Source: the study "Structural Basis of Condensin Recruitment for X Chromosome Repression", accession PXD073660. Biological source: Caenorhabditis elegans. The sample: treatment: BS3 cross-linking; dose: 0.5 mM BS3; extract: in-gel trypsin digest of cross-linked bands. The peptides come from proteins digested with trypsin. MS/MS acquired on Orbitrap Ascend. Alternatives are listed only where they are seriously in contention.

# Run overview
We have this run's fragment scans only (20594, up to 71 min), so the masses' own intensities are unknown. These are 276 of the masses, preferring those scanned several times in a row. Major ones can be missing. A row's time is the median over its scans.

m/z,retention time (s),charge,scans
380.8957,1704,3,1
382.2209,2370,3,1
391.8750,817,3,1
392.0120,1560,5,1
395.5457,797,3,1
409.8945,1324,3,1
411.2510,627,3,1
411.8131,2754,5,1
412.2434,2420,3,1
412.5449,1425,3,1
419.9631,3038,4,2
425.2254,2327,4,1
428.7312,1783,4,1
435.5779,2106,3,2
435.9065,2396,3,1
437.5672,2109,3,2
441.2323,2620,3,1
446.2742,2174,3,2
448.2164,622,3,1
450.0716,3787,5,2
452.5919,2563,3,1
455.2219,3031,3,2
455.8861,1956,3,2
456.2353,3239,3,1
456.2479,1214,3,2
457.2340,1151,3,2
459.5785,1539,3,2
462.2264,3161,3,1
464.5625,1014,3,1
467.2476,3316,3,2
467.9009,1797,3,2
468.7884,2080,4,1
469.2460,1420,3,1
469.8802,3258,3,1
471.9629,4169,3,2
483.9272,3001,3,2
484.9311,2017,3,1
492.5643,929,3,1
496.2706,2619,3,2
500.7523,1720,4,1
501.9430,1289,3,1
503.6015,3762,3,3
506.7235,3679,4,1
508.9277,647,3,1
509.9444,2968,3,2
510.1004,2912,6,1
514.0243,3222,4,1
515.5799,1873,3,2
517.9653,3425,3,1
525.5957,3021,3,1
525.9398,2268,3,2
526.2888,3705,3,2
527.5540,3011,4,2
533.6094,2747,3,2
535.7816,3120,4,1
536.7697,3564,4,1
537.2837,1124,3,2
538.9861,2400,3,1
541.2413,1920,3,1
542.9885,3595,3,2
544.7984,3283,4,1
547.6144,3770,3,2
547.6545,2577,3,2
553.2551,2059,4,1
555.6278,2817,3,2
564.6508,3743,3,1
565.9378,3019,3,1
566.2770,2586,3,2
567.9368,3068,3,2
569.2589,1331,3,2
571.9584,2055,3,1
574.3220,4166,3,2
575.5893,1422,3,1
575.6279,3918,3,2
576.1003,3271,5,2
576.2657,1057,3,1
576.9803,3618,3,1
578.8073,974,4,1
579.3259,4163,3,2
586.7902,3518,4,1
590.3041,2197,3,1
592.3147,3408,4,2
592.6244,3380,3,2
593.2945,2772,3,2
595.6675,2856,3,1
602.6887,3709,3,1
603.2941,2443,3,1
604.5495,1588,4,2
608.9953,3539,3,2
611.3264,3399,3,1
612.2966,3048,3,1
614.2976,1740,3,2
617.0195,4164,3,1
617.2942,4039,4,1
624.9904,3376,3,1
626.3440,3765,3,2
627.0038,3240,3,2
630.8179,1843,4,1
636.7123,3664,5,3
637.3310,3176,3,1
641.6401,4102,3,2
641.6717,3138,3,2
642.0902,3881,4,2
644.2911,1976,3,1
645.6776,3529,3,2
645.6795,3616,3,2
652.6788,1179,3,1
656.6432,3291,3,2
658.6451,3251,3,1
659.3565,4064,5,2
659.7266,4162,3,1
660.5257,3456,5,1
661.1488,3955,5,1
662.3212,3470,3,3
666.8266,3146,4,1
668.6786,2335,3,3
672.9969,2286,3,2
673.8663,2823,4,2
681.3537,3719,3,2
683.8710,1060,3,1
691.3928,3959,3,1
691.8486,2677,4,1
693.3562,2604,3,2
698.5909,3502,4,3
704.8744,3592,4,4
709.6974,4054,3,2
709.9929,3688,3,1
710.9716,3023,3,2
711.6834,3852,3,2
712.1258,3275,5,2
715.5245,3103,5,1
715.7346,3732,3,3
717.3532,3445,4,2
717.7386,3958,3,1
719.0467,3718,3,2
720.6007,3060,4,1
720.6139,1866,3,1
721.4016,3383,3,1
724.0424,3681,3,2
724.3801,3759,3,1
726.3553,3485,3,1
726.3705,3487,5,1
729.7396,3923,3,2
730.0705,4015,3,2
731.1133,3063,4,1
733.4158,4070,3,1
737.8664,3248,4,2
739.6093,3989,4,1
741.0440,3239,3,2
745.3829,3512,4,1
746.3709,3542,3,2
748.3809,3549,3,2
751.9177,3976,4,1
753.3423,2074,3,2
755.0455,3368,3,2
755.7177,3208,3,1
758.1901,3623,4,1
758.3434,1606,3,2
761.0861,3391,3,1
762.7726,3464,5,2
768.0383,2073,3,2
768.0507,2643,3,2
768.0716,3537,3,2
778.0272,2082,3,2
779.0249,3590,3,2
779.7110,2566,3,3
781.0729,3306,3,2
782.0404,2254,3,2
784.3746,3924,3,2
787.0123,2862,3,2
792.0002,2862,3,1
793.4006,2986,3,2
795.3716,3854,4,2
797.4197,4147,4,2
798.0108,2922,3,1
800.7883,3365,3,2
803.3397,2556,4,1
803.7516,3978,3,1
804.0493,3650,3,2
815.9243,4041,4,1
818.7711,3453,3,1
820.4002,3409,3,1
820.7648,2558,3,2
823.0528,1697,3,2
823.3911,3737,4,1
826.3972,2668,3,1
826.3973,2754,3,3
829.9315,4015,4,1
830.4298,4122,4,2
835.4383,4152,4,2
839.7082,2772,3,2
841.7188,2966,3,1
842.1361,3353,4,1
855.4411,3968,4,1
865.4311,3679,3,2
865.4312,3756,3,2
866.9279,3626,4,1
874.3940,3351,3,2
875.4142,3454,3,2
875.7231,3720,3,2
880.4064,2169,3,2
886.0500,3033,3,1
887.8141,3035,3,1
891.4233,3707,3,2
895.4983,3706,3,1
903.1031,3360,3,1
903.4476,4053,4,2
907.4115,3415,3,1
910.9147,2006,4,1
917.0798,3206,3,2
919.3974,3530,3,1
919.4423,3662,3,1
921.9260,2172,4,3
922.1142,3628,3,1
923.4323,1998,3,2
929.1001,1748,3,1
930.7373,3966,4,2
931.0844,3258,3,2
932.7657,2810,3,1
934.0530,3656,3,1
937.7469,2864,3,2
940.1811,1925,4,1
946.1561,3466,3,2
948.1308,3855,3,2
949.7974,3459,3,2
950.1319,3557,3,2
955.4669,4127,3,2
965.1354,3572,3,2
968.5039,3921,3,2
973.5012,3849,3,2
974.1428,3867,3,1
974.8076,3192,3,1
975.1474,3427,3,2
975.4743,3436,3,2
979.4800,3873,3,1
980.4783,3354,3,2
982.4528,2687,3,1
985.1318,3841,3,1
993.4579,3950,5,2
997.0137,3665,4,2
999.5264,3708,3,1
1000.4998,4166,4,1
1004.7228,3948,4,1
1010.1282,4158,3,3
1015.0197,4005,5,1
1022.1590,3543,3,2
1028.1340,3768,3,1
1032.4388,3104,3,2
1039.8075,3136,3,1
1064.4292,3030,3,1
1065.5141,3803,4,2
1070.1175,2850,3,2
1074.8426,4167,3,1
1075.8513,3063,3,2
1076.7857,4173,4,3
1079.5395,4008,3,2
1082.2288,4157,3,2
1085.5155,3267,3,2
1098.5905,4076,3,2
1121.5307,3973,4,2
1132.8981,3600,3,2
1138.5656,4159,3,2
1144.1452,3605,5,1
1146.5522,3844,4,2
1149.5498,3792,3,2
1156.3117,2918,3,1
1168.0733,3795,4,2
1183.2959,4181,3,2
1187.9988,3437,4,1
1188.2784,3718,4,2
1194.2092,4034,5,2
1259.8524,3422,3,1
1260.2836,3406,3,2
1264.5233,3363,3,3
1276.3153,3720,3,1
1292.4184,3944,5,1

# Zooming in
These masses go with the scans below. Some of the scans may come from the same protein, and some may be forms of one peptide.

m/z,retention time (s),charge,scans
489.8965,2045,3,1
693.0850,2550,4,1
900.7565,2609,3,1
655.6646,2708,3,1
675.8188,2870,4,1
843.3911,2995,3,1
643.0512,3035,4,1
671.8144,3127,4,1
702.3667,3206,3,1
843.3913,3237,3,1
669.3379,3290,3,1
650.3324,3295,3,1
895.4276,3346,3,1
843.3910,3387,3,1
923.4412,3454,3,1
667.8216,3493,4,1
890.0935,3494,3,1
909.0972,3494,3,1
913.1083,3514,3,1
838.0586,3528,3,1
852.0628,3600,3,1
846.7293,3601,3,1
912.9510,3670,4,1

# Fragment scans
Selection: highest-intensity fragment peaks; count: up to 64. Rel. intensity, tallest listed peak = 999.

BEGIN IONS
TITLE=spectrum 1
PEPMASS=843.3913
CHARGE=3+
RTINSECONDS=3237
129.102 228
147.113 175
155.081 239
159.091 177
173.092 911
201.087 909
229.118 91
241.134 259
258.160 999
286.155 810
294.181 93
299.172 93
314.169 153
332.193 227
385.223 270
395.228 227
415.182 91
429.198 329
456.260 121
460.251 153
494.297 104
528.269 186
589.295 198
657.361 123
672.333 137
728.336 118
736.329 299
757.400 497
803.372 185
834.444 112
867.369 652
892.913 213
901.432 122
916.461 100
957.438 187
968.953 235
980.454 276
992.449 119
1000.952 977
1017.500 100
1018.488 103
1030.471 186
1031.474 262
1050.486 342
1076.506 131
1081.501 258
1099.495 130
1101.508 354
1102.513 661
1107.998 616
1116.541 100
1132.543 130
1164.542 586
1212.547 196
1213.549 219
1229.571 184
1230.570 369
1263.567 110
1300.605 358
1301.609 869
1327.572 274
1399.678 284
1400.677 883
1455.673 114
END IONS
Candidate: AELDVSESELKDMTIMM(+15.99)EQGQK
ID confidence: 95%
Peak assignments: 129.102 = y1-H2O, 147.113 = y1, 173.092 = a2, 201.087 = b2, 229.118 = internal LD, 314.169 = b3, 332.193 = y3, 429.198 = b4, 460.251 = y4, 528.269 = b5, 589.295 = y5, 672.333 = y6-CH4SO, 728.336 = y12^2+, 736.329 = y6, 803.372 = y7-CH4SO, 867.369 = y7, 892.913 = y15^2+, 916.461 = y8-CH4SO, 957.438 = y16^2+, 968.953 = y17-CH4SO^2+, 980.454 = y8, 1000.952 = y17^2+, 1017.500 = y9-CH4SO, 1018.488 = y18-CH4SO^2+, 1050.486 = y18^2+, 1081.501 = y9, 1099.495 = y19-NH3^2+, 1107.998 = y19^2+, 1132.543 = y20-CH4SO^2+, 1164.542 = y20^2+, 1212.547 = y10, 1213.549 = y10 13C, 1263.567 = y11-CH4SO, 1327.572 = y11, 1455.673 = y12

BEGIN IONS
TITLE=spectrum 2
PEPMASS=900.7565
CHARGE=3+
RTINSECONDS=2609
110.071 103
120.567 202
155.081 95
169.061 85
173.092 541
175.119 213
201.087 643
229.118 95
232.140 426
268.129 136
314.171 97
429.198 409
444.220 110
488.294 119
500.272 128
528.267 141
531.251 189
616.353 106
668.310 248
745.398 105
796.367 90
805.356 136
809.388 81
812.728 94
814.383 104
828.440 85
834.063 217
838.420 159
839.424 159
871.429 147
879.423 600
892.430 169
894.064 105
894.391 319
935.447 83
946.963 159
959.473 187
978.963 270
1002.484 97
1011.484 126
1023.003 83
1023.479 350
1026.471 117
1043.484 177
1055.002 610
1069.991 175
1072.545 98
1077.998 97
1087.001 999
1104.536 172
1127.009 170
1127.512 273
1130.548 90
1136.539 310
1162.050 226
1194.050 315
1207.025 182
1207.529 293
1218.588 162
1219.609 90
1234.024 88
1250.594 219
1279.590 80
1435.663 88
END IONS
Against scan 1, this peptide measures about 172.10 Da heavier. The peaks in common include that scan's b2, b3, b4 and b5. Moved by the same mass, divided by the ion's charge: scan 1's y12^2+ to 814.383 (y13^2+ here), y15^2+ to 978.963 (y16^2+ here), y16^2+ to 1043.484 (y17^2+ here), y17^2+ to 1087.001 (y18^2+ here), y19^2+ to 1194.050 (y20^2+ here).
Candidate: AELDVSESELKDM(+15.99)TIMM(+15.99)EQGQKR
ID confidence: 95%
Peak assignments: 173.092 = a2, 175.119 = y1, 201.087 = b2, 229.118 = internal LD, 314.171 = b3, 429.198 = b4, 488.294 = y4, 500.272 = a5, 528.267 = b5, 616.353 = y5, 745.398 = y6, 796.367 = y20^3+, 814.383 = y13^2+, 834.063 = y21^3+, 879.423 = precursor-CH4SO^3+, 892.430 = y7, 935.447 = y15^2+, 946.963 = y16-CH4SO^2+, 959.473 = y8-CH4SO, 978.963 = y16^2+, 1011.484 = y17-CH4SO^2+, 1023.479 = y8, 1043.484 = y17^2+, 1055.002 = y18-CH4SO^2+, 1077.998 = y18-H2O^2+, 1087.001 = y18^2+, 1162.050 = y20-CH4SO^2+, 1194.050 = y20^2+, 1218.588 = y21-CH4SO^2+, 1250.594 = y21^2+, 1435.663 = y12-CH4SO

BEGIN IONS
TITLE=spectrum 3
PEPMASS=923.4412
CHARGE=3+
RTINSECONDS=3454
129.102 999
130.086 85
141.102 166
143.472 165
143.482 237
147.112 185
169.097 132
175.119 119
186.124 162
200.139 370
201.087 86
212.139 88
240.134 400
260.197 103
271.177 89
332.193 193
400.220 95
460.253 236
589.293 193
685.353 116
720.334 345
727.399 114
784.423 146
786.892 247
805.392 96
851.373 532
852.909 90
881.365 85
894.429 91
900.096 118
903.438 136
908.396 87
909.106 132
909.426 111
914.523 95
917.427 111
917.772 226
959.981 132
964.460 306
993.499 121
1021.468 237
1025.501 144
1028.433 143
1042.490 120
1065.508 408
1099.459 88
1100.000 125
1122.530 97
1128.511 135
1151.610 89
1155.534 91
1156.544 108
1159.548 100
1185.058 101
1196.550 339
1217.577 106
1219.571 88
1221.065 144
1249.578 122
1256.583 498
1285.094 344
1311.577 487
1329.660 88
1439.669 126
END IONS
Candidate: no confident match

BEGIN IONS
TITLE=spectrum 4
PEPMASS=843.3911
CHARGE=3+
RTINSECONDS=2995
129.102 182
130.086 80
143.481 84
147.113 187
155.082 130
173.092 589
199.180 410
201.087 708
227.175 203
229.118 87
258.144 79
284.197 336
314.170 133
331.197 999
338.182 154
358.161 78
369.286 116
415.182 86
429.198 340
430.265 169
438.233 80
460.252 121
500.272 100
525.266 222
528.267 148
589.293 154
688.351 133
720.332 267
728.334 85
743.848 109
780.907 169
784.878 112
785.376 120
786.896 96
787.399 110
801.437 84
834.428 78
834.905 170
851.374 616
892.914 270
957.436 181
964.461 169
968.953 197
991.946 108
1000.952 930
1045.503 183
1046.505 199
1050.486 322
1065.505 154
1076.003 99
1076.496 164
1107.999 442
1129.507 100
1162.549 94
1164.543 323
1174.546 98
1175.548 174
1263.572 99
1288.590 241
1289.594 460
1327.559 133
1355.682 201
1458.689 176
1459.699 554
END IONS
The same precursor as scan 1, but 4 min earlier. A modification may sit on another residue here, which would move the fragments between the two sites. The peaks in common include that scan's y11, y12^2+, y15^2+, y16^2+, y17^2+, y18^2+, y19^2+ and y20^2+.
Candidate: AELDVSESELKDM(+15.99)TIMMEQGQK
ID confidence: 99%
Peak assignments: 129.102 = y1-H2O, 130.086 = y1-NH3, 147.113 = y1, 173.092 = a2, 201.087 = b2, 229.118 = internal LD, 258.144 = y2-NH3, 314.170 = b3, 358.161 = internal ELD, 429.198 = b4, 460.252 = y4, 500.272 = a5, 528.267 = b5, 589.293 = y5, 720.332 = y6, 728.334 = y12^2+, 784.878 = y13^2+, 785.376 = y13^2+ 13C, 851.374 = y7, 892.914 = y15^2+, 957.436 = y16^2+, 964.461 = y8, 968.953 = y17-CH4SO^2+, 991.946 = y17-H2O^2+, 1000.952 = y17^2+, 1050.486 = y18^2+, 1065.505 = y9, 1076.003 = y19-CH4SO^2+, 1076.496 = y19-CH4SO^2+ 13C, 1107.999 = y19^2+, 1164.543 = y20^2+, 1263.572 = y11-CH4SO, 1327.559 = y11

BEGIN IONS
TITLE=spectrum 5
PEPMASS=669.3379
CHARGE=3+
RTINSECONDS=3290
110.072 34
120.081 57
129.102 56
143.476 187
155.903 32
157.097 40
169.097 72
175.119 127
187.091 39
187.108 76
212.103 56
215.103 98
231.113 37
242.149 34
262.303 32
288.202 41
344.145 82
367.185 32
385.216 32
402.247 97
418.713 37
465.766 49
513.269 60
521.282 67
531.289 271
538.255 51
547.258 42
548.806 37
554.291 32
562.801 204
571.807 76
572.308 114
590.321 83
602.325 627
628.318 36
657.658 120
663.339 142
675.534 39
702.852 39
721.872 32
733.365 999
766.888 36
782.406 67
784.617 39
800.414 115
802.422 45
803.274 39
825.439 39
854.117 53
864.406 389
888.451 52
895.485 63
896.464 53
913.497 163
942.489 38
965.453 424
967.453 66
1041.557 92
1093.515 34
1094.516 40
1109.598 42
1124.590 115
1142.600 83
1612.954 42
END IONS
Candidate: VDELK(+57.02)GTLQTMMAENIR
ID confidence: 70%
Peak assignments: 175.119 = y1, 187.108 = a2, 215.103 = b2, 242.149 = internal LQ, 288.202 = y2, 344.145 = b3, 367.185 = y6^2+, 385.216 = y3-NH3, 402.247 = y3, 521.282 = b9^2+, 531.289 = y4, 538.255 = y9-H2O^2+, 547.258 = y9^2+, 562.801 = b10-H2O^2+, 571.807 = b10^2+, 602.325 = y5, 628.318 = b11-H2O^2+, 663.339 = precursor-H2O^3+, 702.852 = b12^2+, 733.365 = y6, 766.888 = y13-NH3^2+, 782.406 = b7-H2O, 800.414 = b7, 864.406 = y7, 895.485 = b8-H2O, 896.464 = y15^2+, 913.497 = b8, 965.453 = y8, 1041.557 = b9, 1093.515 = y9, 1094.516 = y9 13C, 1124.590 = b10-H2O, 1142.600 = b10

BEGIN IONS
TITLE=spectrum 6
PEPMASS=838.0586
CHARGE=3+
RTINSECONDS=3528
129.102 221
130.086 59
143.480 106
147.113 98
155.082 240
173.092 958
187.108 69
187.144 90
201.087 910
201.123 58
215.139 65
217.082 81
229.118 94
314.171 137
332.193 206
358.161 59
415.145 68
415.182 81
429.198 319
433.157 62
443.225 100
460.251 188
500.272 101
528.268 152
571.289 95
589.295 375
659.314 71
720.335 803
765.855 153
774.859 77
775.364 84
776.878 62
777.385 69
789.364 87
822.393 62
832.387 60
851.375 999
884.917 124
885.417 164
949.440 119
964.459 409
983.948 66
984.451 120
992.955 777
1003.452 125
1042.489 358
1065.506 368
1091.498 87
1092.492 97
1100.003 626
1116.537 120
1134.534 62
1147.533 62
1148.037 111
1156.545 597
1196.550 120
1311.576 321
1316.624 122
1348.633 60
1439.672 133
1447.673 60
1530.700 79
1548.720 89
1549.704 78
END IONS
Compared with scan 4, the neutral mass is about 16.00 Da lighter. The peaks in common include scan 4's b5, y1, y4, y5, y6, y7, y8 and y9. Moved by the same mass, divided by the ion's charge: scan 4's y11 to 1311.576, y13^2+ to 776.878, y15^2+ to 884.917, y16^2+ to 949.440, y17^2+ to 992.955.
Candidate: AELDVSESELKDMTIMMEQGQK
ID confidence: 99%
Peak assignments: 129.102 = y1-H2O, 130.086 = y1-NH3, 147.113 = y1, 173.092 = a2, 187.108 = internal VS, 187.144 = internal TI-CO, 201.087 = b2, 201.123 = internal LD-CO, 215.139 = internal TI, 217.082 = internal SE, 229.118 = internal LD, 314.171 = b3, 332.193 = y3, 358.161 = internal ELD, 429.198 = b4, 433.157 = internal SESE, 443.225 = y4-NH3, 460.251 = y4, 500.272 = a5, 528.268 = b5, 571.289 = y5-H2O, 589.295 = y5, 720.335 = y6, 765.855 = b14-H2O^2+, 774.859 = b14^2+, 775.364 = b14^2+ 13C, 776.878 = y13^2+, 777.385 = y13^2+ 13C, 822.393 = b15-H2O^2+, 832.387 = precursor-NH3^3+, 851.375 = y7, 884.917 = y15^2+, 885.417 = y15^2+ 13C, 949.440 = y16^2+, 964.459 = y8, 983.948 = y17-H2O^2+, 984.451 = y17-NH3^2+, 992.955 = y17^2+, 1042.489 = y18^2+, 1065.506 = y9, 1091.498 = y19-NH3^2+, 1100.003 = y19^2+, 1147.533 = y20-H2O^2+, 1148.037 = y20-NH3^2+, 1156.545 = y20^2+, 1196.550 = y10, 1311.576 = y11, 1316.624 = b12, 1439.672 = y12, 1447.673 = b13, 1530.700 = b14-H2O, 1548.720 = b14

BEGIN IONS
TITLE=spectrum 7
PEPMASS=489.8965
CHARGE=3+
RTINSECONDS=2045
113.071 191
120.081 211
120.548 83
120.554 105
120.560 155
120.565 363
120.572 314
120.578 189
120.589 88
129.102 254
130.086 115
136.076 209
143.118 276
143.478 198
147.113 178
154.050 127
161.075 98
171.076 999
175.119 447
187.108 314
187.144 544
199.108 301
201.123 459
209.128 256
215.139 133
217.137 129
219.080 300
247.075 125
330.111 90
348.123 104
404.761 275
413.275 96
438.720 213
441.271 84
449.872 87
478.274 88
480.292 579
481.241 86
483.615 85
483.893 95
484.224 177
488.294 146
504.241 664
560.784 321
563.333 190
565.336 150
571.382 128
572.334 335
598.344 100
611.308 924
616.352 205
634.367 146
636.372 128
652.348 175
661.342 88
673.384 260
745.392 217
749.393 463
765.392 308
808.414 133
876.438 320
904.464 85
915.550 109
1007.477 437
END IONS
Against scan 2, the neutral mass is about 1232.58 Da lighter. Shared peaks include that scan's y1, y4, y5 and y6.
Candidate: DMTIMMEQGQKR
ID confidence: 99%
Peak assignments: 175.119 = y1, 219.080 = a2, 247.075 = b2, 330.111 = b3-H2O, 348.123 = b3, 438.720 = y7^2+, 483.893 = precursor-H2O^3+, 484.224 = precursor-NH3^3+, 488.294 = y4, 504.241 = y8^2+, 560.784 = y9^2+, 611.308 = y10^2+, 616.352 = y5, 745.392 = y6, 876.438 = y7, 1007.477 = y8

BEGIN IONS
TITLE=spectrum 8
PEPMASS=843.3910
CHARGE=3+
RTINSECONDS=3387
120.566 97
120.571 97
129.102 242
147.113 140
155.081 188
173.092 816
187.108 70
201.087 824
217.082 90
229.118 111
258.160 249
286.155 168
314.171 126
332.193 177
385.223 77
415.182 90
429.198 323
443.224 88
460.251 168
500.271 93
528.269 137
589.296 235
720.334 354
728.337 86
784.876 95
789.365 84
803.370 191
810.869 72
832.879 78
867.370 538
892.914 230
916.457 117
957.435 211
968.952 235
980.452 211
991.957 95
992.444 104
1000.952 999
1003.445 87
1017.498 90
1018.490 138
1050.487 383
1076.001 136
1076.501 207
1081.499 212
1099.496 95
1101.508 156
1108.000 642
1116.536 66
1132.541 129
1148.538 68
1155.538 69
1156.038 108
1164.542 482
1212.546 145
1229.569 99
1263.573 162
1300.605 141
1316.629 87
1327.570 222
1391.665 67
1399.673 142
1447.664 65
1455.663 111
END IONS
The same precursor as scan 4, but 7 min later. A modification may sit on another residue here, which would move the fragments between the two sites. Shared peaks include scan 4's y12^2+, y13^2+, y15^2+, y16^2+, y17^2+, y18^2+, y19^2+ and y20^2+.
Candidate: AELDVSESELKDMTIM(+15.99)MEQGQK
ID confidence: 98%
Peak assignments: 129.102 = y1-H2O, 147.113 = y1, 173.092 = a2, 187.108 = internal VS, 201.087 = b2, 217.082 = internal SE, 229.118 = internal LD, 314.171 = b3, 332.193 = y3, 429.198 = b4, 443.224 = y4-NH3, 460.251 = y4, 500.271 = a5, 528.269 = b5, 589.296 = y5, 720.334 = y6, 728.337 = y12^2+, 784.876 = y13^2+, 803.370 = y7-CH4SO, 867.370 = y7, 892.914 = y15^2+, 916.457 = y8-CH4SO, 957.435 = y16^2+, 968.952 = y17-CH4SO^2+, 980.452 = y8, 992.444 = y17-NH3^2+, 1000.952 = y17^2+, 1017.498 = y9-CH4SO, 1018.490 = y18-CH4SO^2+, 1050.487 = y18^2+, 1076.001 = y19-CH4SO^2+, 1076.501 = y19-CH4SO^2+ 13C, 1081.499 = y9, 1099.496 = y19-NH3^2+, 1108.000 = y19^2+, 1132.541 = y20-CH4SO^2+, 1148.538 = y10-CH4SO, 1155.538 = y20-H2O^2+, 1156.038 = y20-NH3^2+, 1164.542 = y20^2+, 1212.546 = y10, 1263.573 = y11-CH4SO, 1316.629 = b12, 1327.570 = y11, 1391.665 = y12-CH4SO, 1447.664 = b13, 1455.663 = y12

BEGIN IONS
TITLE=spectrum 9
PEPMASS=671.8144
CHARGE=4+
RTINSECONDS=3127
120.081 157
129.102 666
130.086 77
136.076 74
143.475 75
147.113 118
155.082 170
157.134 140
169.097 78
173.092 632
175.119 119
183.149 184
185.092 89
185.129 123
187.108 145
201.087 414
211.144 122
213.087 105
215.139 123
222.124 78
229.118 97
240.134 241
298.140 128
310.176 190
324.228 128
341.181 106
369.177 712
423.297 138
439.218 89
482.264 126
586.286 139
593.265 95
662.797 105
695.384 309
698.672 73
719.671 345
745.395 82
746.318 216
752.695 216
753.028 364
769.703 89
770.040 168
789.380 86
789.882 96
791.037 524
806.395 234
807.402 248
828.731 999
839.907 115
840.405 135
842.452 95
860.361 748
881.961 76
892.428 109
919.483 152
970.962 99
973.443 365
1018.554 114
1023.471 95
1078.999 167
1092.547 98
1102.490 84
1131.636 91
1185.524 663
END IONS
Against scan 2, this peptide measures about 16.02 Da lighter. Recurring here: scan 2's b2, y1, y6, y7 and y8. Shifted by that mass, divided by the ion's charge: that scan's y16^2+ to 970.962, y18^2+ to 1078.999, y20^3+ to 791.037, y21^3+ to 828.731.
Candidate: AELDVSESELKDMTIMM(+15.99)EQGQKR
ID confidence: 85%
Also possible: AELDVSESELKDMTIM(+15.99)MEQGQKR [5%]
The doubt is over which residue is modified.
Peak assignments (top candidate): 173.092 = a2, 175.119 = y1, 201.087 = b2, 719.671 = y18^3+, 745.395 = y6, 752.695 = y19^3+, 753.028 = y19^3+ 13C, 791.037 = y20^3+, 828.731 = y21^3+, 892.428 = y7, 970.962 = y16^2+, 1023.471 = y8, 1078.999 = y18^2+

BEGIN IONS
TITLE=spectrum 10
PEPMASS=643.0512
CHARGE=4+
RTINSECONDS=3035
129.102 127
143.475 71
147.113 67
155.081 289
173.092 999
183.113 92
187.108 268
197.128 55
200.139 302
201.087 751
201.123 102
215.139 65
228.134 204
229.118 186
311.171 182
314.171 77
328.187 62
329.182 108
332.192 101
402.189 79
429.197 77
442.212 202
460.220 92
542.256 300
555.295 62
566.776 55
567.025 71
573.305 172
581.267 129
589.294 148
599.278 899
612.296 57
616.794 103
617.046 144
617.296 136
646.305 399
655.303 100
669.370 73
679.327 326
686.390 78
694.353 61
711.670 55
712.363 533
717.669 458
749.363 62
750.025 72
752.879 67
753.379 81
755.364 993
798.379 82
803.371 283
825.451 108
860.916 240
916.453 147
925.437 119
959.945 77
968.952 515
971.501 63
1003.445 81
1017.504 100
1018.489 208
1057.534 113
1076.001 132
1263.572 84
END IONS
Candidate: AELDVSESELK(+57.02)DMTIMMEQGQK
ID confidence: 15%
Also possible: AELDVSESELKD(+57.02)MTIMMEQGQK [5%]; AELDVSESE(+57.02)LKDMTIMMEQGQK [5%]; AELDVSE(+57.02)SELKDMTIMMEQGQK [5%]
The doubt is over which residue is modified.
Peak assignments (top candidate): 129.102 = y1-H2O, 147.113 = y1, 173.092 = a2, 201.087 = b2, 314.171 = b3, 328.187 = internal LDV, 332.192 = y3, 429.197 = b4, 589.294 = y5, 803.371 = b14^2+, 925.437 = b16^2+, 968.952 = y16-H2O^2+

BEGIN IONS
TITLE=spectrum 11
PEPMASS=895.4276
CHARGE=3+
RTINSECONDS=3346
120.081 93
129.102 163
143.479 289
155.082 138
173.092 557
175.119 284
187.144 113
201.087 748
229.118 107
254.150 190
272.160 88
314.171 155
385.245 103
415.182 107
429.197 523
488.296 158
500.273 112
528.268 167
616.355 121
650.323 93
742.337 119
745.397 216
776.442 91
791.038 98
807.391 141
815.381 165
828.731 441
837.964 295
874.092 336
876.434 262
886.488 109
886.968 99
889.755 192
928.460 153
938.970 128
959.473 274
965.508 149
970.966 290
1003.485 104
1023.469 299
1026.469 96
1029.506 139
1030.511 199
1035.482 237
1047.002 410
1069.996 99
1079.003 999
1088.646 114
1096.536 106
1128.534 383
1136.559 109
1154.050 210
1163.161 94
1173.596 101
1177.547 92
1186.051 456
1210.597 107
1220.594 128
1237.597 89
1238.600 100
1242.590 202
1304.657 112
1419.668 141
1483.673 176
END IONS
The same neutral mass as scan 9, in a different charge state, but 4 min later. A modification may sit on another residue here, which would move the fragments between the two sites. Recurring here: scan 9's b2, y1, y6, y8, y16^2+, y18^2+, y20^3+ and y21^3+.
Candidate: AELDVSESELKDMTIM(+15.99)MEQGQKR
ID confidence: 95%
Peak assignments: 173.092 = a2, 175.119 = y1, 201.087 = b2, 229.118 = internal LD, 314.171 = b3, 429.197 = b4, 488.296 = y4, 500.273 = a5, 528.268 = b5, 616.355 = y5, 742.337 = y12^2+, 745.397 = y6, 791.038 = y20^3+, 828.731 = y21^3+, 874.092 = precursor-CH4SO^3+, 876.434 = y7, 889.755 = precursor-NH3^3+, 938.970 = y16-CH4SO^2+, 959.473 = y8-CH4SO, 970.966 = y16^2+, 1003.485 = y17-CH4SO^2+, 1023.469 = y8, 1026.469 = y17-H2O^2+, 1035.482 = y17^2+, 1047.002 = y18-CH4SO^2+, 1069.996 = y18-H2O^2+, 1079.003 = y18^2+, 1096.536 = y19-CH4SO^2+, 1128.534 = y19^2+, 1136.559 = y9, 1154.050 = y20-CH4SO^2+, 1173.596 = y10-CH4SO, 1177.547 = y20-NH3^2+, 1186.051 = y20^2+, 1210.597 = y21-CH4SO^2+, 1237.597 = y10, 1238.600 = y10 13C, 1242.590 = y21^2+, 1419.668 = y12-CH4SO, 1483.673 = y12
Likely also present: LSALINSGGNYESC(+57.02)SVTIM(+15.99)FQM(+15.99)VK/3 at m/z 894.42, with 272.160 = b3, 385.245 = b4, 815.381 = y6, 928.460 = y7, 1029.506 = y8

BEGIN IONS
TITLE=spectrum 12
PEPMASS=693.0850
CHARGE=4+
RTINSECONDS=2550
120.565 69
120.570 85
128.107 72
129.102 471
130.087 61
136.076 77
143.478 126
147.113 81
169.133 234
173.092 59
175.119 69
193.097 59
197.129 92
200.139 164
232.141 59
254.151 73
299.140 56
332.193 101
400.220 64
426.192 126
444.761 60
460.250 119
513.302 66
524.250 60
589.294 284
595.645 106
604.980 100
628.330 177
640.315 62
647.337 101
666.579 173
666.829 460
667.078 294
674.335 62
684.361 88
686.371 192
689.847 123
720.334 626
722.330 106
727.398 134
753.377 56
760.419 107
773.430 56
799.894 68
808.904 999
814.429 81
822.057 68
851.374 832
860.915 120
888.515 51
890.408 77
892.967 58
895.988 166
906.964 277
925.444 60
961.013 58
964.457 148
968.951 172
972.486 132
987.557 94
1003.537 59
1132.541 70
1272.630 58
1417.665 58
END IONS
Compared with scan 1, the neutral mass is about 241.16 Da heavier. Shared peaks include that scan's y1, y3, y4 and y5.
Candidate: AKAELDVSESELK(+42.05)DM(+15.99)TIMMEQGQK
ID confidence: 85%
Peak assignments: 129.102 = y1-H2O, 130.087 = y1-NH3, 147.113 = y1, 200.139 = b2, 254.151 = b3-NH3, 332.193 = y3, 400.220 = b4, 426.192 = y7^2+, 460.250 = y4, 513.302 = b5, 524.250 = y9-H2O^2+, 589.294 = y5, 628.330 = b6, 720.334 = y6, 727.398 = b7, 814.429 = b8, 851.374 = y7, 964.457 = y8, 1272.630 = b12

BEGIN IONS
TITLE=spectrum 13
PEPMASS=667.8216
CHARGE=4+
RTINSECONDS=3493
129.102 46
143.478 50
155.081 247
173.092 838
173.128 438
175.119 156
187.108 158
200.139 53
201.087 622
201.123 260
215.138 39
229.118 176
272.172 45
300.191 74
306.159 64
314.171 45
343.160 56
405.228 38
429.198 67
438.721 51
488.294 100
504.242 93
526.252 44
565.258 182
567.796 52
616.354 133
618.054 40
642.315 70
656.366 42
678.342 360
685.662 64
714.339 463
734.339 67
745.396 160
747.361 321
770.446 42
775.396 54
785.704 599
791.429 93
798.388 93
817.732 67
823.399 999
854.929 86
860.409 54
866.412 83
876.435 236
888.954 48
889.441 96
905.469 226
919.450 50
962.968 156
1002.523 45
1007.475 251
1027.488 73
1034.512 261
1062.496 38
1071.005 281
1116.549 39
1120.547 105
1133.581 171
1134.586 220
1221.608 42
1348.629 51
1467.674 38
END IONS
Against scan 9, this peptide measures about 15.97 Da lighter. The peaks in common include scan 9's b2, y1 and y6. Shifted by that mass, divided by the ion's charge: scan 9's y16^2+ to 962.968, y18^2+ to 1071.005, y18^3+ to 714.339, y19^3+ to 747.361, y20^3+ to 785.704.
Candidate: AELDVSESELKDMTIMMEQGQKR
ID confidence: 99%
Peak assignments: 173.092 = a2, 175.119 = y1, 187.108 = internal VS, 201.087 = b2, 201.123 = internal LD-CO, 215.138 = internal TI, 229.118 = internal LD, 314.171 = b3, 429.198 = b4, 438.721 = y7^2+, 488.294 = y4, 504.242 = y8^2+, 616.354 = y5, 642.315 = y16^3+, 714.339 = y18^3+, 734.339 = y12^2+, 745.396 = y6, 747.361 = y19^3+, 785.704 = y20^3+, 798.388 = y13^2+, 823.399 = y21^3+, 854.929 = y14^2+, 866.412 = y22^3+, 876.435 = y7, 919.450 = y15^2+, 962.968 = y16^2+, 1007.475 = y8, 1027.488 = y17^2+, 1062.496 = y18-NH3^2+, 1071.005 = y18^2+, 1221.608 = y10, 1467.674 = y12

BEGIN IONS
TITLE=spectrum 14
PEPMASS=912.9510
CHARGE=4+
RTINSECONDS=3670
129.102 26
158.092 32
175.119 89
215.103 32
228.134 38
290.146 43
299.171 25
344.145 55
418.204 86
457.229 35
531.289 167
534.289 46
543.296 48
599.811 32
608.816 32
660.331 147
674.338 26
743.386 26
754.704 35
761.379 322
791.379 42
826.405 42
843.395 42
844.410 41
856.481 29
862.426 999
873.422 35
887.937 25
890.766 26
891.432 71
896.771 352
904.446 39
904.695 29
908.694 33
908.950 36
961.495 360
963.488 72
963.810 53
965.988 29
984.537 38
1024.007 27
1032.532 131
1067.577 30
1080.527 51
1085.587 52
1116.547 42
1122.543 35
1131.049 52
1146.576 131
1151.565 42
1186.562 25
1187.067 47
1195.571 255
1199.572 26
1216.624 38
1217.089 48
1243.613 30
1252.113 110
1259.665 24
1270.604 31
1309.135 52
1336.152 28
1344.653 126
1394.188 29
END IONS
Candidate: VDELKGTLQTMMAENIRDNTELNAVTTELQDR
ID confidence: 99%
Peak assignments: 158.092 = y1-NH3, 175.119 = y1, 215.103 = b2, 228.134 = internal NI, 290.146 = y2, 299.171 = internal LNA, 344.145 = b3, 418.204 = y3, 457.229 = b4, 531.289 = y4, 534.289 = b10-H2O^2+, 543.296 = b10^2+, 599.811 = b11-H2O^2+, 608.816 = b11^2+, 660.331 = y5, 674.338 = b12^2+, 761.379 = y6, 844.410 = y7-H2O, 856.481 = b8, 862.426 = y7, 887.937 = b16^2+, 896.771 = b24^3+, 908.694 = precursor-NH3^4+, 908.950 = precursor-NH3^4+ 13C, 961.495 = y8, 965.988 = b17^2+, 984.537 = b9, 1032.532 = y9, 1067.577 = b10-H2O, 1080.527 = b19^2+, 1085.587 = b10, 1122.543 = b20-NH3^2+, 1131.049 = b20^2+, 1146.576 = y10, 1151.565 = y20^2+, 1186.562 = b21-H2O^2+, 1187.067 = b21-NH3^2+, 1195.571 = b21^2+, 1216.624 = b11, 1217.089 = y21^2+, 1252.113 = b22^2+, 1259.665 = y11, 1309.135 = b23^2+, 1344.653 = b24^2+, 1394.188 = b25^2+

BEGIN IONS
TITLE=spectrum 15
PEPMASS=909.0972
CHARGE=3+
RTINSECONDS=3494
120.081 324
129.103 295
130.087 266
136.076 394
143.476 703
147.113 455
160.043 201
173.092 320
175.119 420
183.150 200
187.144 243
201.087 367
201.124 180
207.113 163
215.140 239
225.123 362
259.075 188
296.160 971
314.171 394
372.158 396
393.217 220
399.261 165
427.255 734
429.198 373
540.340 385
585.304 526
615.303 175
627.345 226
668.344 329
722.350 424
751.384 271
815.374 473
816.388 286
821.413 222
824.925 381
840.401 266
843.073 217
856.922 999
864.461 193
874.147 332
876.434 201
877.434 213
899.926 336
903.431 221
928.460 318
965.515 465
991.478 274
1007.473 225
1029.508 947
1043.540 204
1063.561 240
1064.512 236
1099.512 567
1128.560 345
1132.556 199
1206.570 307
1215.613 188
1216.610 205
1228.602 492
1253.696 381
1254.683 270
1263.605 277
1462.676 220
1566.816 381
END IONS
Candidate: none found

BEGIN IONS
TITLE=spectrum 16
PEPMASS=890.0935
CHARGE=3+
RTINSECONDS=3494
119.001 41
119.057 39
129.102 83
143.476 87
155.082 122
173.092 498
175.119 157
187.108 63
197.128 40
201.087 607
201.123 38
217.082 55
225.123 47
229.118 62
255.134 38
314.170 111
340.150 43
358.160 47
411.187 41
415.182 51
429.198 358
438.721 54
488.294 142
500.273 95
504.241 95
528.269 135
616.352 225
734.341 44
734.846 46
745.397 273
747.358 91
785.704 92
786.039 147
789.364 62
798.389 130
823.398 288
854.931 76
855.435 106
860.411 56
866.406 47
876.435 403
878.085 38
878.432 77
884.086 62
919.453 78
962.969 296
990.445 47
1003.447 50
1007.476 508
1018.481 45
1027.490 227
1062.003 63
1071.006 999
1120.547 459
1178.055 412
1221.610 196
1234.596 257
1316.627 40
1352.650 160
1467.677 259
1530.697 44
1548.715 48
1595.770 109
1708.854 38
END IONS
Same neutral mass as scan 13, at another charge and at about the same time. Recurring here: scan 13's y13^2+, y14^2+, y15^2+, y16^2+, y17^2+, y18^2+, y20^3+ and y21^3+.
Candidate: AELDVSESELKDMTIMMEQGQKR
ID confidence: 99%
Peak assignments: 173.092 = a2, 175.119 = y1, 187.108 = internal VS, 201.087 = b2, 201.123 = internal LD-CO, 217.082 = internal SE, 229.118 = internal LD, 314.170 = b3, 340.150 = internal ELD-H2O, 358.160 = internal ELD, 411.187 = b4-H2O, 429.198 = b4, 438.721 = y7^2+, 488.294 = y4, 500.273 = a5, 504.241 = y8^2+, 528.269 = b5, 616.352 = y5, 734.341 = y12^2+, 734.846 = y12^2+ 13C, 745.397 = y6, 785.704 = y20^3+, 786.039 = y20^3+ 13C, 798.389 = y13^2+, 823.398 = y21^3+, 854.931 = y14^2+, 855.435 = y14^2+ 13C, 876.435 = y7, 884.086 = precursor-H2O^3+, 919.453 = y15^2+, 962.969 = y16^2+, 990.445 = y8-NH3, 1007.476 = y8, 1018.481 = y17-H2O^2+, 1027.490 = y17^2+, 1062.003 = y18-H2O^2+, 1071.006 = y18^2+, 1178.055 = y20^2+, 1221.610 = y10, 1234.596 = y21^2+, 1316.627 = b12, 1352.650 = y11, 1467.677 = y12, 1530.697 = b14-H2O, 1548.715 = b14, 1595.770 = y13, 1708.854 = y14

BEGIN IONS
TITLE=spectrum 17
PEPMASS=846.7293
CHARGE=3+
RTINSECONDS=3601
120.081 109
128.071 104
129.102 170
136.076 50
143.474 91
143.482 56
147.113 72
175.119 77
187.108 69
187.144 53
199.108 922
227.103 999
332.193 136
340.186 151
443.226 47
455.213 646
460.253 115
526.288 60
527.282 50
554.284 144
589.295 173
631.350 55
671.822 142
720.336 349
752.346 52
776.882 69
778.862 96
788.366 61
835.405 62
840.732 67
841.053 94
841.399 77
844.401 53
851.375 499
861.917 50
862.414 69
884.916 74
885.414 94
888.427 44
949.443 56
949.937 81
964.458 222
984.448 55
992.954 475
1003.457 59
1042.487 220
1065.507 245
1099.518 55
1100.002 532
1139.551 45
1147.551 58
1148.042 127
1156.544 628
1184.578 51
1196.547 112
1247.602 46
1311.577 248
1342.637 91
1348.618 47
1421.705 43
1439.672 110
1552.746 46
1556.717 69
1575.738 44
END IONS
Compared with scan 6, the neutral mass is about 26.01 Da heavier. Recurring here: that scan's y12, y13^2+, y15^2+, y16^2+, y17^2+, y18^2+, y19^2+ and y20^2+. Moved by the same mass: scan 6's b2 to 227.103, b3 to 340.186, b4 to 455.213, b5 to 554.284, b12 to 1342.637.
Candidate: (+26.02)-AELDVSESELKDMTIMMEQGQK
ID confidence: 80%
Peak assignments: 129.102 = y1-H2O, 147.113 = y1, 187.108 = internal VS, 199.108 = a2, 227.103 = b2, 332.193 = y3, 340.186 = b3, 443.226 = y4-NH3, 455.213 = b4, 460.253 = y4, 526.288 = a5, 554.284 = b5, 589.295 = y5, 671.822 = b12^2+, 720.336 = y6, 752.346 = b7-H2O, 776.882 = y13^2+, 778.862 = b14-H2O^2+, 835.405 = b15-H2O^2+, 840.732 = precursor-H2O^3+, 841.053 = precursor-NH3^3+, 841.399 = y14^2+, 844.401 = b15^2+, 851.375 = y7, 884.916 = y15^2+, 885.414 = y15^2+ 13C, 949.443 = y16^2+, 949.937 = y16^2+ 13C, 964.458 = y8, 984.448 = y17-NH3^2+, 992.954 = y17^2+, 1042.487 = y18^2+, 1065.507 = y9, 1099.518 = b10, 1100.002 = y19^2+, 1148.042 = y20-NH3^2+, 1156.544 = y20^2+, 1196.547 = y10, 1311.577 = y11, 1342.637 = b12, 1439.672 = y12, 1552.746 = y13, 1556.717 = b14-H2O

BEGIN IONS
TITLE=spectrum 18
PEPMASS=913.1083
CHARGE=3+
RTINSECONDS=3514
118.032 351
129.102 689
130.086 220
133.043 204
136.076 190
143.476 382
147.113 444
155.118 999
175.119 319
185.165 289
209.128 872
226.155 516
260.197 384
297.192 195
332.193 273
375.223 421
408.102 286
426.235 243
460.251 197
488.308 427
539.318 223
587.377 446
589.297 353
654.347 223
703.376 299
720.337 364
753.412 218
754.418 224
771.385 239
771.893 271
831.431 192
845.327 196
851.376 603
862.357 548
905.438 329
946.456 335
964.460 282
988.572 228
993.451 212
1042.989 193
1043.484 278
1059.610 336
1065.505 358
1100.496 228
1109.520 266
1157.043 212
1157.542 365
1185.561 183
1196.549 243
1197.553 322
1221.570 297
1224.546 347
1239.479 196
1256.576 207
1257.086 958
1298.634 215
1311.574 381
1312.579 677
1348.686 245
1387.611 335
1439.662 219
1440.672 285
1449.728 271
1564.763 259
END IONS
Against scan 6, the neutral mass is about 225.15 Da heavier. Recurring here: scan 6's y5, y6, y7, y8, y9, y10, y11 and y12. Moved by the same mass: scan 6's b2 to 426.235 (b4 here), b3 to 539.318 (b5 here), b4 to 654.347 (b6 here), b5 to 753.412 (b7 here).
Candidate: (+26.02)-AKAELDVSESELKDMTIMMEQGQK
ID confidence: 85%
Peak assignments: 129.102 = y1-H2O, 130.086 = y1-NH3, 147.113 = y1, 209.128 = b2-NH3, 226.155 = b2, 297.192 = b3, 332.193 = y3, 426.235 = b4, 460.251 = y4, 539.318 = b5, 589.297 = y5, 654.347 = b6, 720.337 = y6, 753.412 = b7, 771.385 = b14^2+, 771.893 = b14^2+ 13C, 851.376 = y7, 946.456 = y8-H2O, 964.460 = y8, 1065.505 = y9, 1185.561 = b11, 1196.549 = y10, 1197.553 = y10 13C, 1256.576 = y22^2+, 1311.574 = y11, 1439.662 = y12, 1440.672 = y12 13C

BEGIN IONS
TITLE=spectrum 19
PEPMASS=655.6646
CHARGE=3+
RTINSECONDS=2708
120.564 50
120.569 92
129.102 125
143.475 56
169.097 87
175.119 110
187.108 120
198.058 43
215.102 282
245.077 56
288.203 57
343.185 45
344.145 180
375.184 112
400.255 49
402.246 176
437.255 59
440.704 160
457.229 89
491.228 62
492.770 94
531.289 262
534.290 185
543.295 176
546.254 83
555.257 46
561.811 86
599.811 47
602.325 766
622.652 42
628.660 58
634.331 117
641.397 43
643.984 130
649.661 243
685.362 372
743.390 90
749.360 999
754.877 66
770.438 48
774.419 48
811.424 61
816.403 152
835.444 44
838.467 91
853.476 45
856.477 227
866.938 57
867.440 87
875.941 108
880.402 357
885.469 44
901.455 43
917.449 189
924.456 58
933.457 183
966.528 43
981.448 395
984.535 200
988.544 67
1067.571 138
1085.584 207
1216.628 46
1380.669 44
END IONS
Against scan 14, this peptide measures about 1683.80 Da lighter. Recurring here: that scan's b3, b4, b8, b9, b10, b10^2+, b11 and y1. Moved by the same mass, divided by the ion's charge: scan 14's y21^2+ to 375.184 (y6^2+ here).
Candidate: VDELKGTLQTMM(+15.99)AENIR
ID confidence: 99%
Peak assignments: 175.119 = y1, 187.108 = a2, 215.102 = b2, 245.077 = internal DE, 288.203 = y2, 343.185 = y6-CH4SO^2+, 344.145 = b3, 375.184 = y6^2+, 400.255 = internal LKGT, 402.246 = y3, 440.704 = y7^2+, 457.229 = b4, 491.228 = y8^2+, 492.770 = b9^2+, 531.289 = y4, 534.290 = b10-H2O^2+, 543.295 = b10^2+, 546.254 = y9-H2O^2+, 555.257 = y9^2+, 599.811 = b11-H2O^2+, 602.325 = y5, 634.331 = precursor-CH4SO^3+, 649.661 = precursor-H2O^3+, 685.362 = y6-CH4SO, 743.390 = b7, 749.360 = y6, 754.877 = y13^2+, 811.424 = y14^2+, 816.403 = y7-CH4SO, 838.467 = b8-H2O, 856.477 = b8, 866.938 = y15-H2O^2+, 867.440 = y15-H2O^2+ 13C, 875.941 = y15^2+, 880.402 = y7, 901.455 = y16-CH4SO^2+, 917.449 = y8-CH4SO, 924.456 = y16-H2O^2+, 933.457 = y16^2+, 966.528 = b9-H2O, 981.448 = y8, 984.535 = b9, 1067.571 = b10-H2O, 1085.584 = b10, 1216.628 = b11, 1380.669 = y12

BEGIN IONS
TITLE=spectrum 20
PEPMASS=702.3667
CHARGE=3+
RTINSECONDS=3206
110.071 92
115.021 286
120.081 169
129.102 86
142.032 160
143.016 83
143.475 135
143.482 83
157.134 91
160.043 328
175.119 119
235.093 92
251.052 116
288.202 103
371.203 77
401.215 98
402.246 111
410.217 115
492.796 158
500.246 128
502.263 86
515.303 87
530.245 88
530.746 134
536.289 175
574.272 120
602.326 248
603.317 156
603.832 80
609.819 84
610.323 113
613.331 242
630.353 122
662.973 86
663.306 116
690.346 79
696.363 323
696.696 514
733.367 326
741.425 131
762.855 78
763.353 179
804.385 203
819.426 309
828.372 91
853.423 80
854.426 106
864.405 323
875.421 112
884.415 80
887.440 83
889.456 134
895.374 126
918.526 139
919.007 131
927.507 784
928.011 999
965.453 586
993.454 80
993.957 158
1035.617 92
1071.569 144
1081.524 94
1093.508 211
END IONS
Compared with scan 19, the neutral mass is about 140.11 Da heavier. Recurring here: scan 19's y1, y2, y3 and y5.
Candidate: RVDELKGTLQTMMAENIR
ID confidence: 99%
Peak assignments: 120.081 = b2-NH3^2+, 175.119 = y1, 288.202 = y2, 371.203 = b3, 402.246 = y3, 500.246 = b4, 602.326 = y5, 613.331 = b5, 696.363 = precursor-H2O^3+, 696.696 = precursor-NH3^3+, 733.367 = y6, 741.425 = b6, 864.405 = y7, 965.453 = y8, 1093.508 = y9
Likely also present: SFHNFFDM(+15.99)WANSTTPER/3 at m/z 701.64, with 401.215 = y3, 502.263 = y4, 690.346 = y6, 804.385 = y7, 875.421 = y8, 895.374 = b7

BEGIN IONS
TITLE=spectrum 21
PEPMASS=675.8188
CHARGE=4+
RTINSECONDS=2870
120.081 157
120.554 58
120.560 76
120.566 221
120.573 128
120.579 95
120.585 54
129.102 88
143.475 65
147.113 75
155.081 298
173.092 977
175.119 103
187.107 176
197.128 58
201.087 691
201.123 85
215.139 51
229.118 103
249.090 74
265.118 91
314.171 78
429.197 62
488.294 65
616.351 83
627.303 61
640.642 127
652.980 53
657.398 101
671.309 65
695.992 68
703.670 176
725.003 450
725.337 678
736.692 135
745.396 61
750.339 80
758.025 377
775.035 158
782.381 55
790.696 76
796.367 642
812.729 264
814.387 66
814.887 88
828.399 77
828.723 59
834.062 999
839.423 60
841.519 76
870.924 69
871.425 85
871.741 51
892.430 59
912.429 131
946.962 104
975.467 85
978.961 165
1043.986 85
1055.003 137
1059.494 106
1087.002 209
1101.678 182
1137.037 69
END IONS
Same neutral mass as scan 2, at another charge, but 4 min later. A modification may sit on another residue here, which would move the fragments between the two sites. Shared peaks include that scan's y5, y6, y7, y13^2+, y16^2+, y18^2+, y20^3+ and y21^3+.
Candidate: AELDVSESELKDMTIM(+15.99)M(+15.99)EQGQKR
ID confidence: 95%
Also possible: AELDVSESELKDM(+15.99)TIMM(+15.99)EQGQKR [5%]
The doubt is over which residue is modified.
Peak assignments (top candidate): 173.092 = a2, 175.119 = y1, 187.107 = internal VS, 197.128 = internal TI-H2O, 201.087 = b2, 201.123 = internal LD-CO, 215.139 = internal TI, 229.118 = internal LD, 314.171 = b3, 429.197 = b4, 488.294 = y4, 616.351 = y5, 627.303 = y10^2+, 652.980 = y16^3+, 695.992 = y17^3+, 725.003 = y18^3+, 725.337 = y18^3+ 13C, 745.396 = y6, 750.339 = y12^2+, 758.025 = y19^3+, 782.381 = y13-CH4SO^2+, 796.367 = y20^3+, 814.387 = y13^2+, 814.887 = y13^2+ 13C, 834.062 = y21^3+, 870.924 = y14^2+, 871.425 = y14^2+ 13C, 892.430 = y7, 946.962 = y16-CH4SO^2+, 975.467 = y8-CH4SO, 978.961 = y16^2+, 1055.003 = y18-CH4SO^2+, 1087.002 = y18^2+

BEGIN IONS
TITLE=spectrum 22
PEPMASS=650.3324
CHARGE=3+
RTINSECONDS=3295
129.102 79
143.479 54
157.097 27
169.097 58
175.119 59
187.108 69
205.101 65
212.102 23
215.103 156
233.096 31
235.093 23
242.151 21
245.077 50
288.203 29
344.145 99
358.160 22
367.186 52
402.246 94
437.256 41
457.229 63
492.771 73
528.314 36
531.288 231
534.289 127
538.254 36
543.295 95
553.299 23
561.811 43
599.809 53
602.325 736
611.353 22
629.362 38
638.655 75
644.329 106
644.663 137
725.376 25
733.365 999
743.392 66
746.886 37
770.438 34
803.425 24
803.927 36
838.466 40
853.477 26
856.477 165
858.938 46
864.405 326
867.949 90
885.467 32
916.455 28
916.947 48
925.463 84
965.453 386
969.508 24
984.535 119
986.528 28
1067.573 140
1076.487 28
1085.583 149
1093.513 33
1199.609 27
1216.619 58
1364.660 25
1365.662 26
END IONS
Relative to scan 19, this peptide measures about 16.00 Da lighter. The peaks in common include that scan's b10, b10^2+, b11, y1, y2, y3, y4 and y5. Moved by the same mass, divided by the ion's charge: that scan's y6 to 733.365, y6^2+ to 367.186, y7 to 864.405, y8 to 965.453, y12 to 1364.660.
Candidate: VDELKGTLQTMMAENIR
ID confidence: 99%
Peak assignments: 175.119 = y1, 187.108 = a2, 205.101 = internal TM-CO, 215.103 = b2, 233.096 = internal TM, 242.151 = internal LQ, 245.077 = internal DE, 288.203 = y2, 344.145 = b3, 358.160 = internal DEL, 367.186 = y6^2+, 402.246 = y3, 457.229 = b4, 492.771 = b9^2+, 531.288 = y4, 534.289 = b10-H2O^2+, 538.254 = y9-H2O^2+, 543.295 = b10^2+, 599.809 = b11-H2O^2+, 602.325 = y5, 644.329 = precursor-H2O^3+, 644.663 = precursor-NH3^3+, 725.376 = b7-H2O, 733.365 = y6, 743.392 = b7, 746.886 = y13^2+, 803.425 = y14^2+, 803.927 = y14^2+ 13C, 838.466 = b8-H2O, 856.477 = b8, 858.938 = y15-H2O^2+, 864.405 = y7, 867.949 = y15^2+, 916.455 = y16-H2O^2+, 916.947 = y16-NH3^2+, 925.463 = y16^2+, 965.453 = y8, 984.535 = b9, 1067.573 = b10-H2O, 1076.487 = y9-NH3, 1085.583 = b10, 1093.513 = y9, 1216.619 = b11, 1364.660 = y12, 1365.662 = y12 13C

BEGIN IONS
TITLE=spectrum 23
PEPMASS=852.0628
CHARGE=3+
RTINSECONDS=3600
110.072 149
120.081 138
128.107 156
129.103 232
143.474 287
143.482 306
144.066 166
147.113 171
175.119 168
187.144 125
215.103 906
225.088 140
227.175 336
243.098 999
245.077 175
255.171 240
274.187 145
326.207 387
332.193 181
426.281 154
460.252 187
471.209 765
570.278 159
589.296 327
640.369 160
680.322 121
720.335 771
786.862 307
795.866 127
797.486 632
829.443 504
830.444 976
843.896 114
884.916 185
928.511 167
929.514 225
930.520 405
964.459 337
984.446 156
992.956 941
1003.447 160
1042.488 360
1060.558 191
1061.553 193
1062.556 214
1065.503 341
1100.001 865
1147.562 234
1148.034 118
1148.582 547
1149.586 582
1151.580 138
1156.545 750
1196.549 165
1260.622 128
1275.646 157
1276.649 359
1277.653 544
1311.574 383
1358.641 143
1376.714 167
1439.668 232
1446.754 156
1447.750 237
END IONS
Relative to scan 6, this peptide measures about 42.01 Da heavier. Recurring here: scan 6's y10, y11, y12, y15^2+, y17^2+, y18^2+, y19^2+ and y20^2+. Moved by the same mass, divided by the ion's charge: scan 6's b2 to 243.098, b4 to 471.209, b5 to 570.278, b12 to 1358.641, b14^2+ to 795.866.
Candidate: (+42.01)-AELDVSESELKDMTIMMEQGQK
ID confidence: 70%
Peak assignments: 129.103 = y1-H2O, 147.113 = y1, 215.103 = a2, 225.088 = b2-H2O, 243.098 = b2, 332.193 = y3, 460.252 = y4, 471.209 = b4, 570.278 = b5, 589.296 = y5, 720.335 = y6, 786.862 = b14-H2O^2+, 795.866 = b14^2+, 843.896 = b15-NH3^2+, 884.916 = y15^2+, 964.459 = y8, 984.446 = y17-NH3^2+, 992.956 = y17^2+, 1042.488 = y18^2+, 1065.503 = y9, 1100.001 = y19^2+, 1148.034 = y20-NH3^2+, 1156.545 = y20^2+, 1196.549 = y10, 1311.574 = y11, 1358.641 = b12, 1439.668 = y12

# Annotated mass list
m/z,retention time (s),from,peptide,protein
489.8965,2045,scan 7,DMTIMMEQGQKR,dpy-27
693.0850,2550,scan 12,AKAELDVSESELK(+42.05)DM(+15.99)TIMMEQGQK,dpy-27
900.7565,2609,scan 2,AELDVSESELKDM(+15.99)TIMM(+15.99)EQGQKR,dpy-27
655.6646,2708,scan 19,VDELKGTLQTMM(+15.99)AENIR,dpy-27
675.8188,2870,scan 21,AELDVSESELKDMTIM(+15.99)M(+15.99)EQGQKR (site uncertain),dpy-27
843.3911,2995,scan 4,AELDVSESELKDM(+15.99)TIMMEQGQK,dpy-27
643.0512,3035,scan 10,AELDVSESELK(+57.02)DMTIMMEQGQK (only a guess),"dpy-27, if the peptide is right"
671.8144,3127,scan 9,AELDVSESELKDMTIMM(+15.99)EQGQKR (site uncertain),dpy-27
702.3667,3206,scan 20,RVDELKGTLQTMMAENIR,dpy-27
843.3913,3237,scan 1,AELDVSESELKDMTIMM(+15.99)EQGQK,dpy-27
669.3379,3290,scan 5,VDELK(+57.02)GTLQTMMAENIR (uncertain),"dpy-27, if the peptide is right"
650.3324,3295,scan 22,VDELKGTLQTMMAENIR,dpy-27
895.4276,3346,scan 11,AELDVSESELKDMTIM(+15.99)MEQGQKR,dpy-27
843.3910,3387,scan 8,AELDVSESELKDMTIM(+15.99)MEQGQK,dpy-27
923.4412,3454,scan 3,no label,-
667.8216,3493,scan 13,AELDVSESELKDMTIMMEQGQKR,dpy-27
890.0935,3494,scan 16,AELDVSESELKDMTIMMEQGQKR,dpy-27
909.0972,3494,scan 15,no label,-
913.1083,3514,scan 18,(+26.02)-AKAELDVSESELKDMTIMMEQGQK,dpy-27
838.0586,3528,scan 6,AELDVSESELKDMTIMMEQGQK,dpy-27
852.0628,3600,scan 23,(+42.01)-AELDVSESELKDMTIMMEQGQK (uncertain),"dpy-27, if the peptide is right"
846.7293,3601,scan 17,(+26.02)-AELDVSESELKDMTIMMEQGQK (uncertain),"dpy-27, if the peptide is right"
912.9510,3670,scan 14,VDELKGTLQTMMAENIRDNTELNAVTTELQDR,dpy-27

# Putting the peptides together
- Scans 1, 2, 4, 6, 7, 8, 9, 11, 12, 13, 14, 16, 18, 19, 20, 21 and 22: 7 peptides of Chromosome condensation protein dpy-27 (dpy-27, P48996). These scans cover residues 504-560 of its 1469 residues. Scans 5, 10, 17 and 23 may belong here too.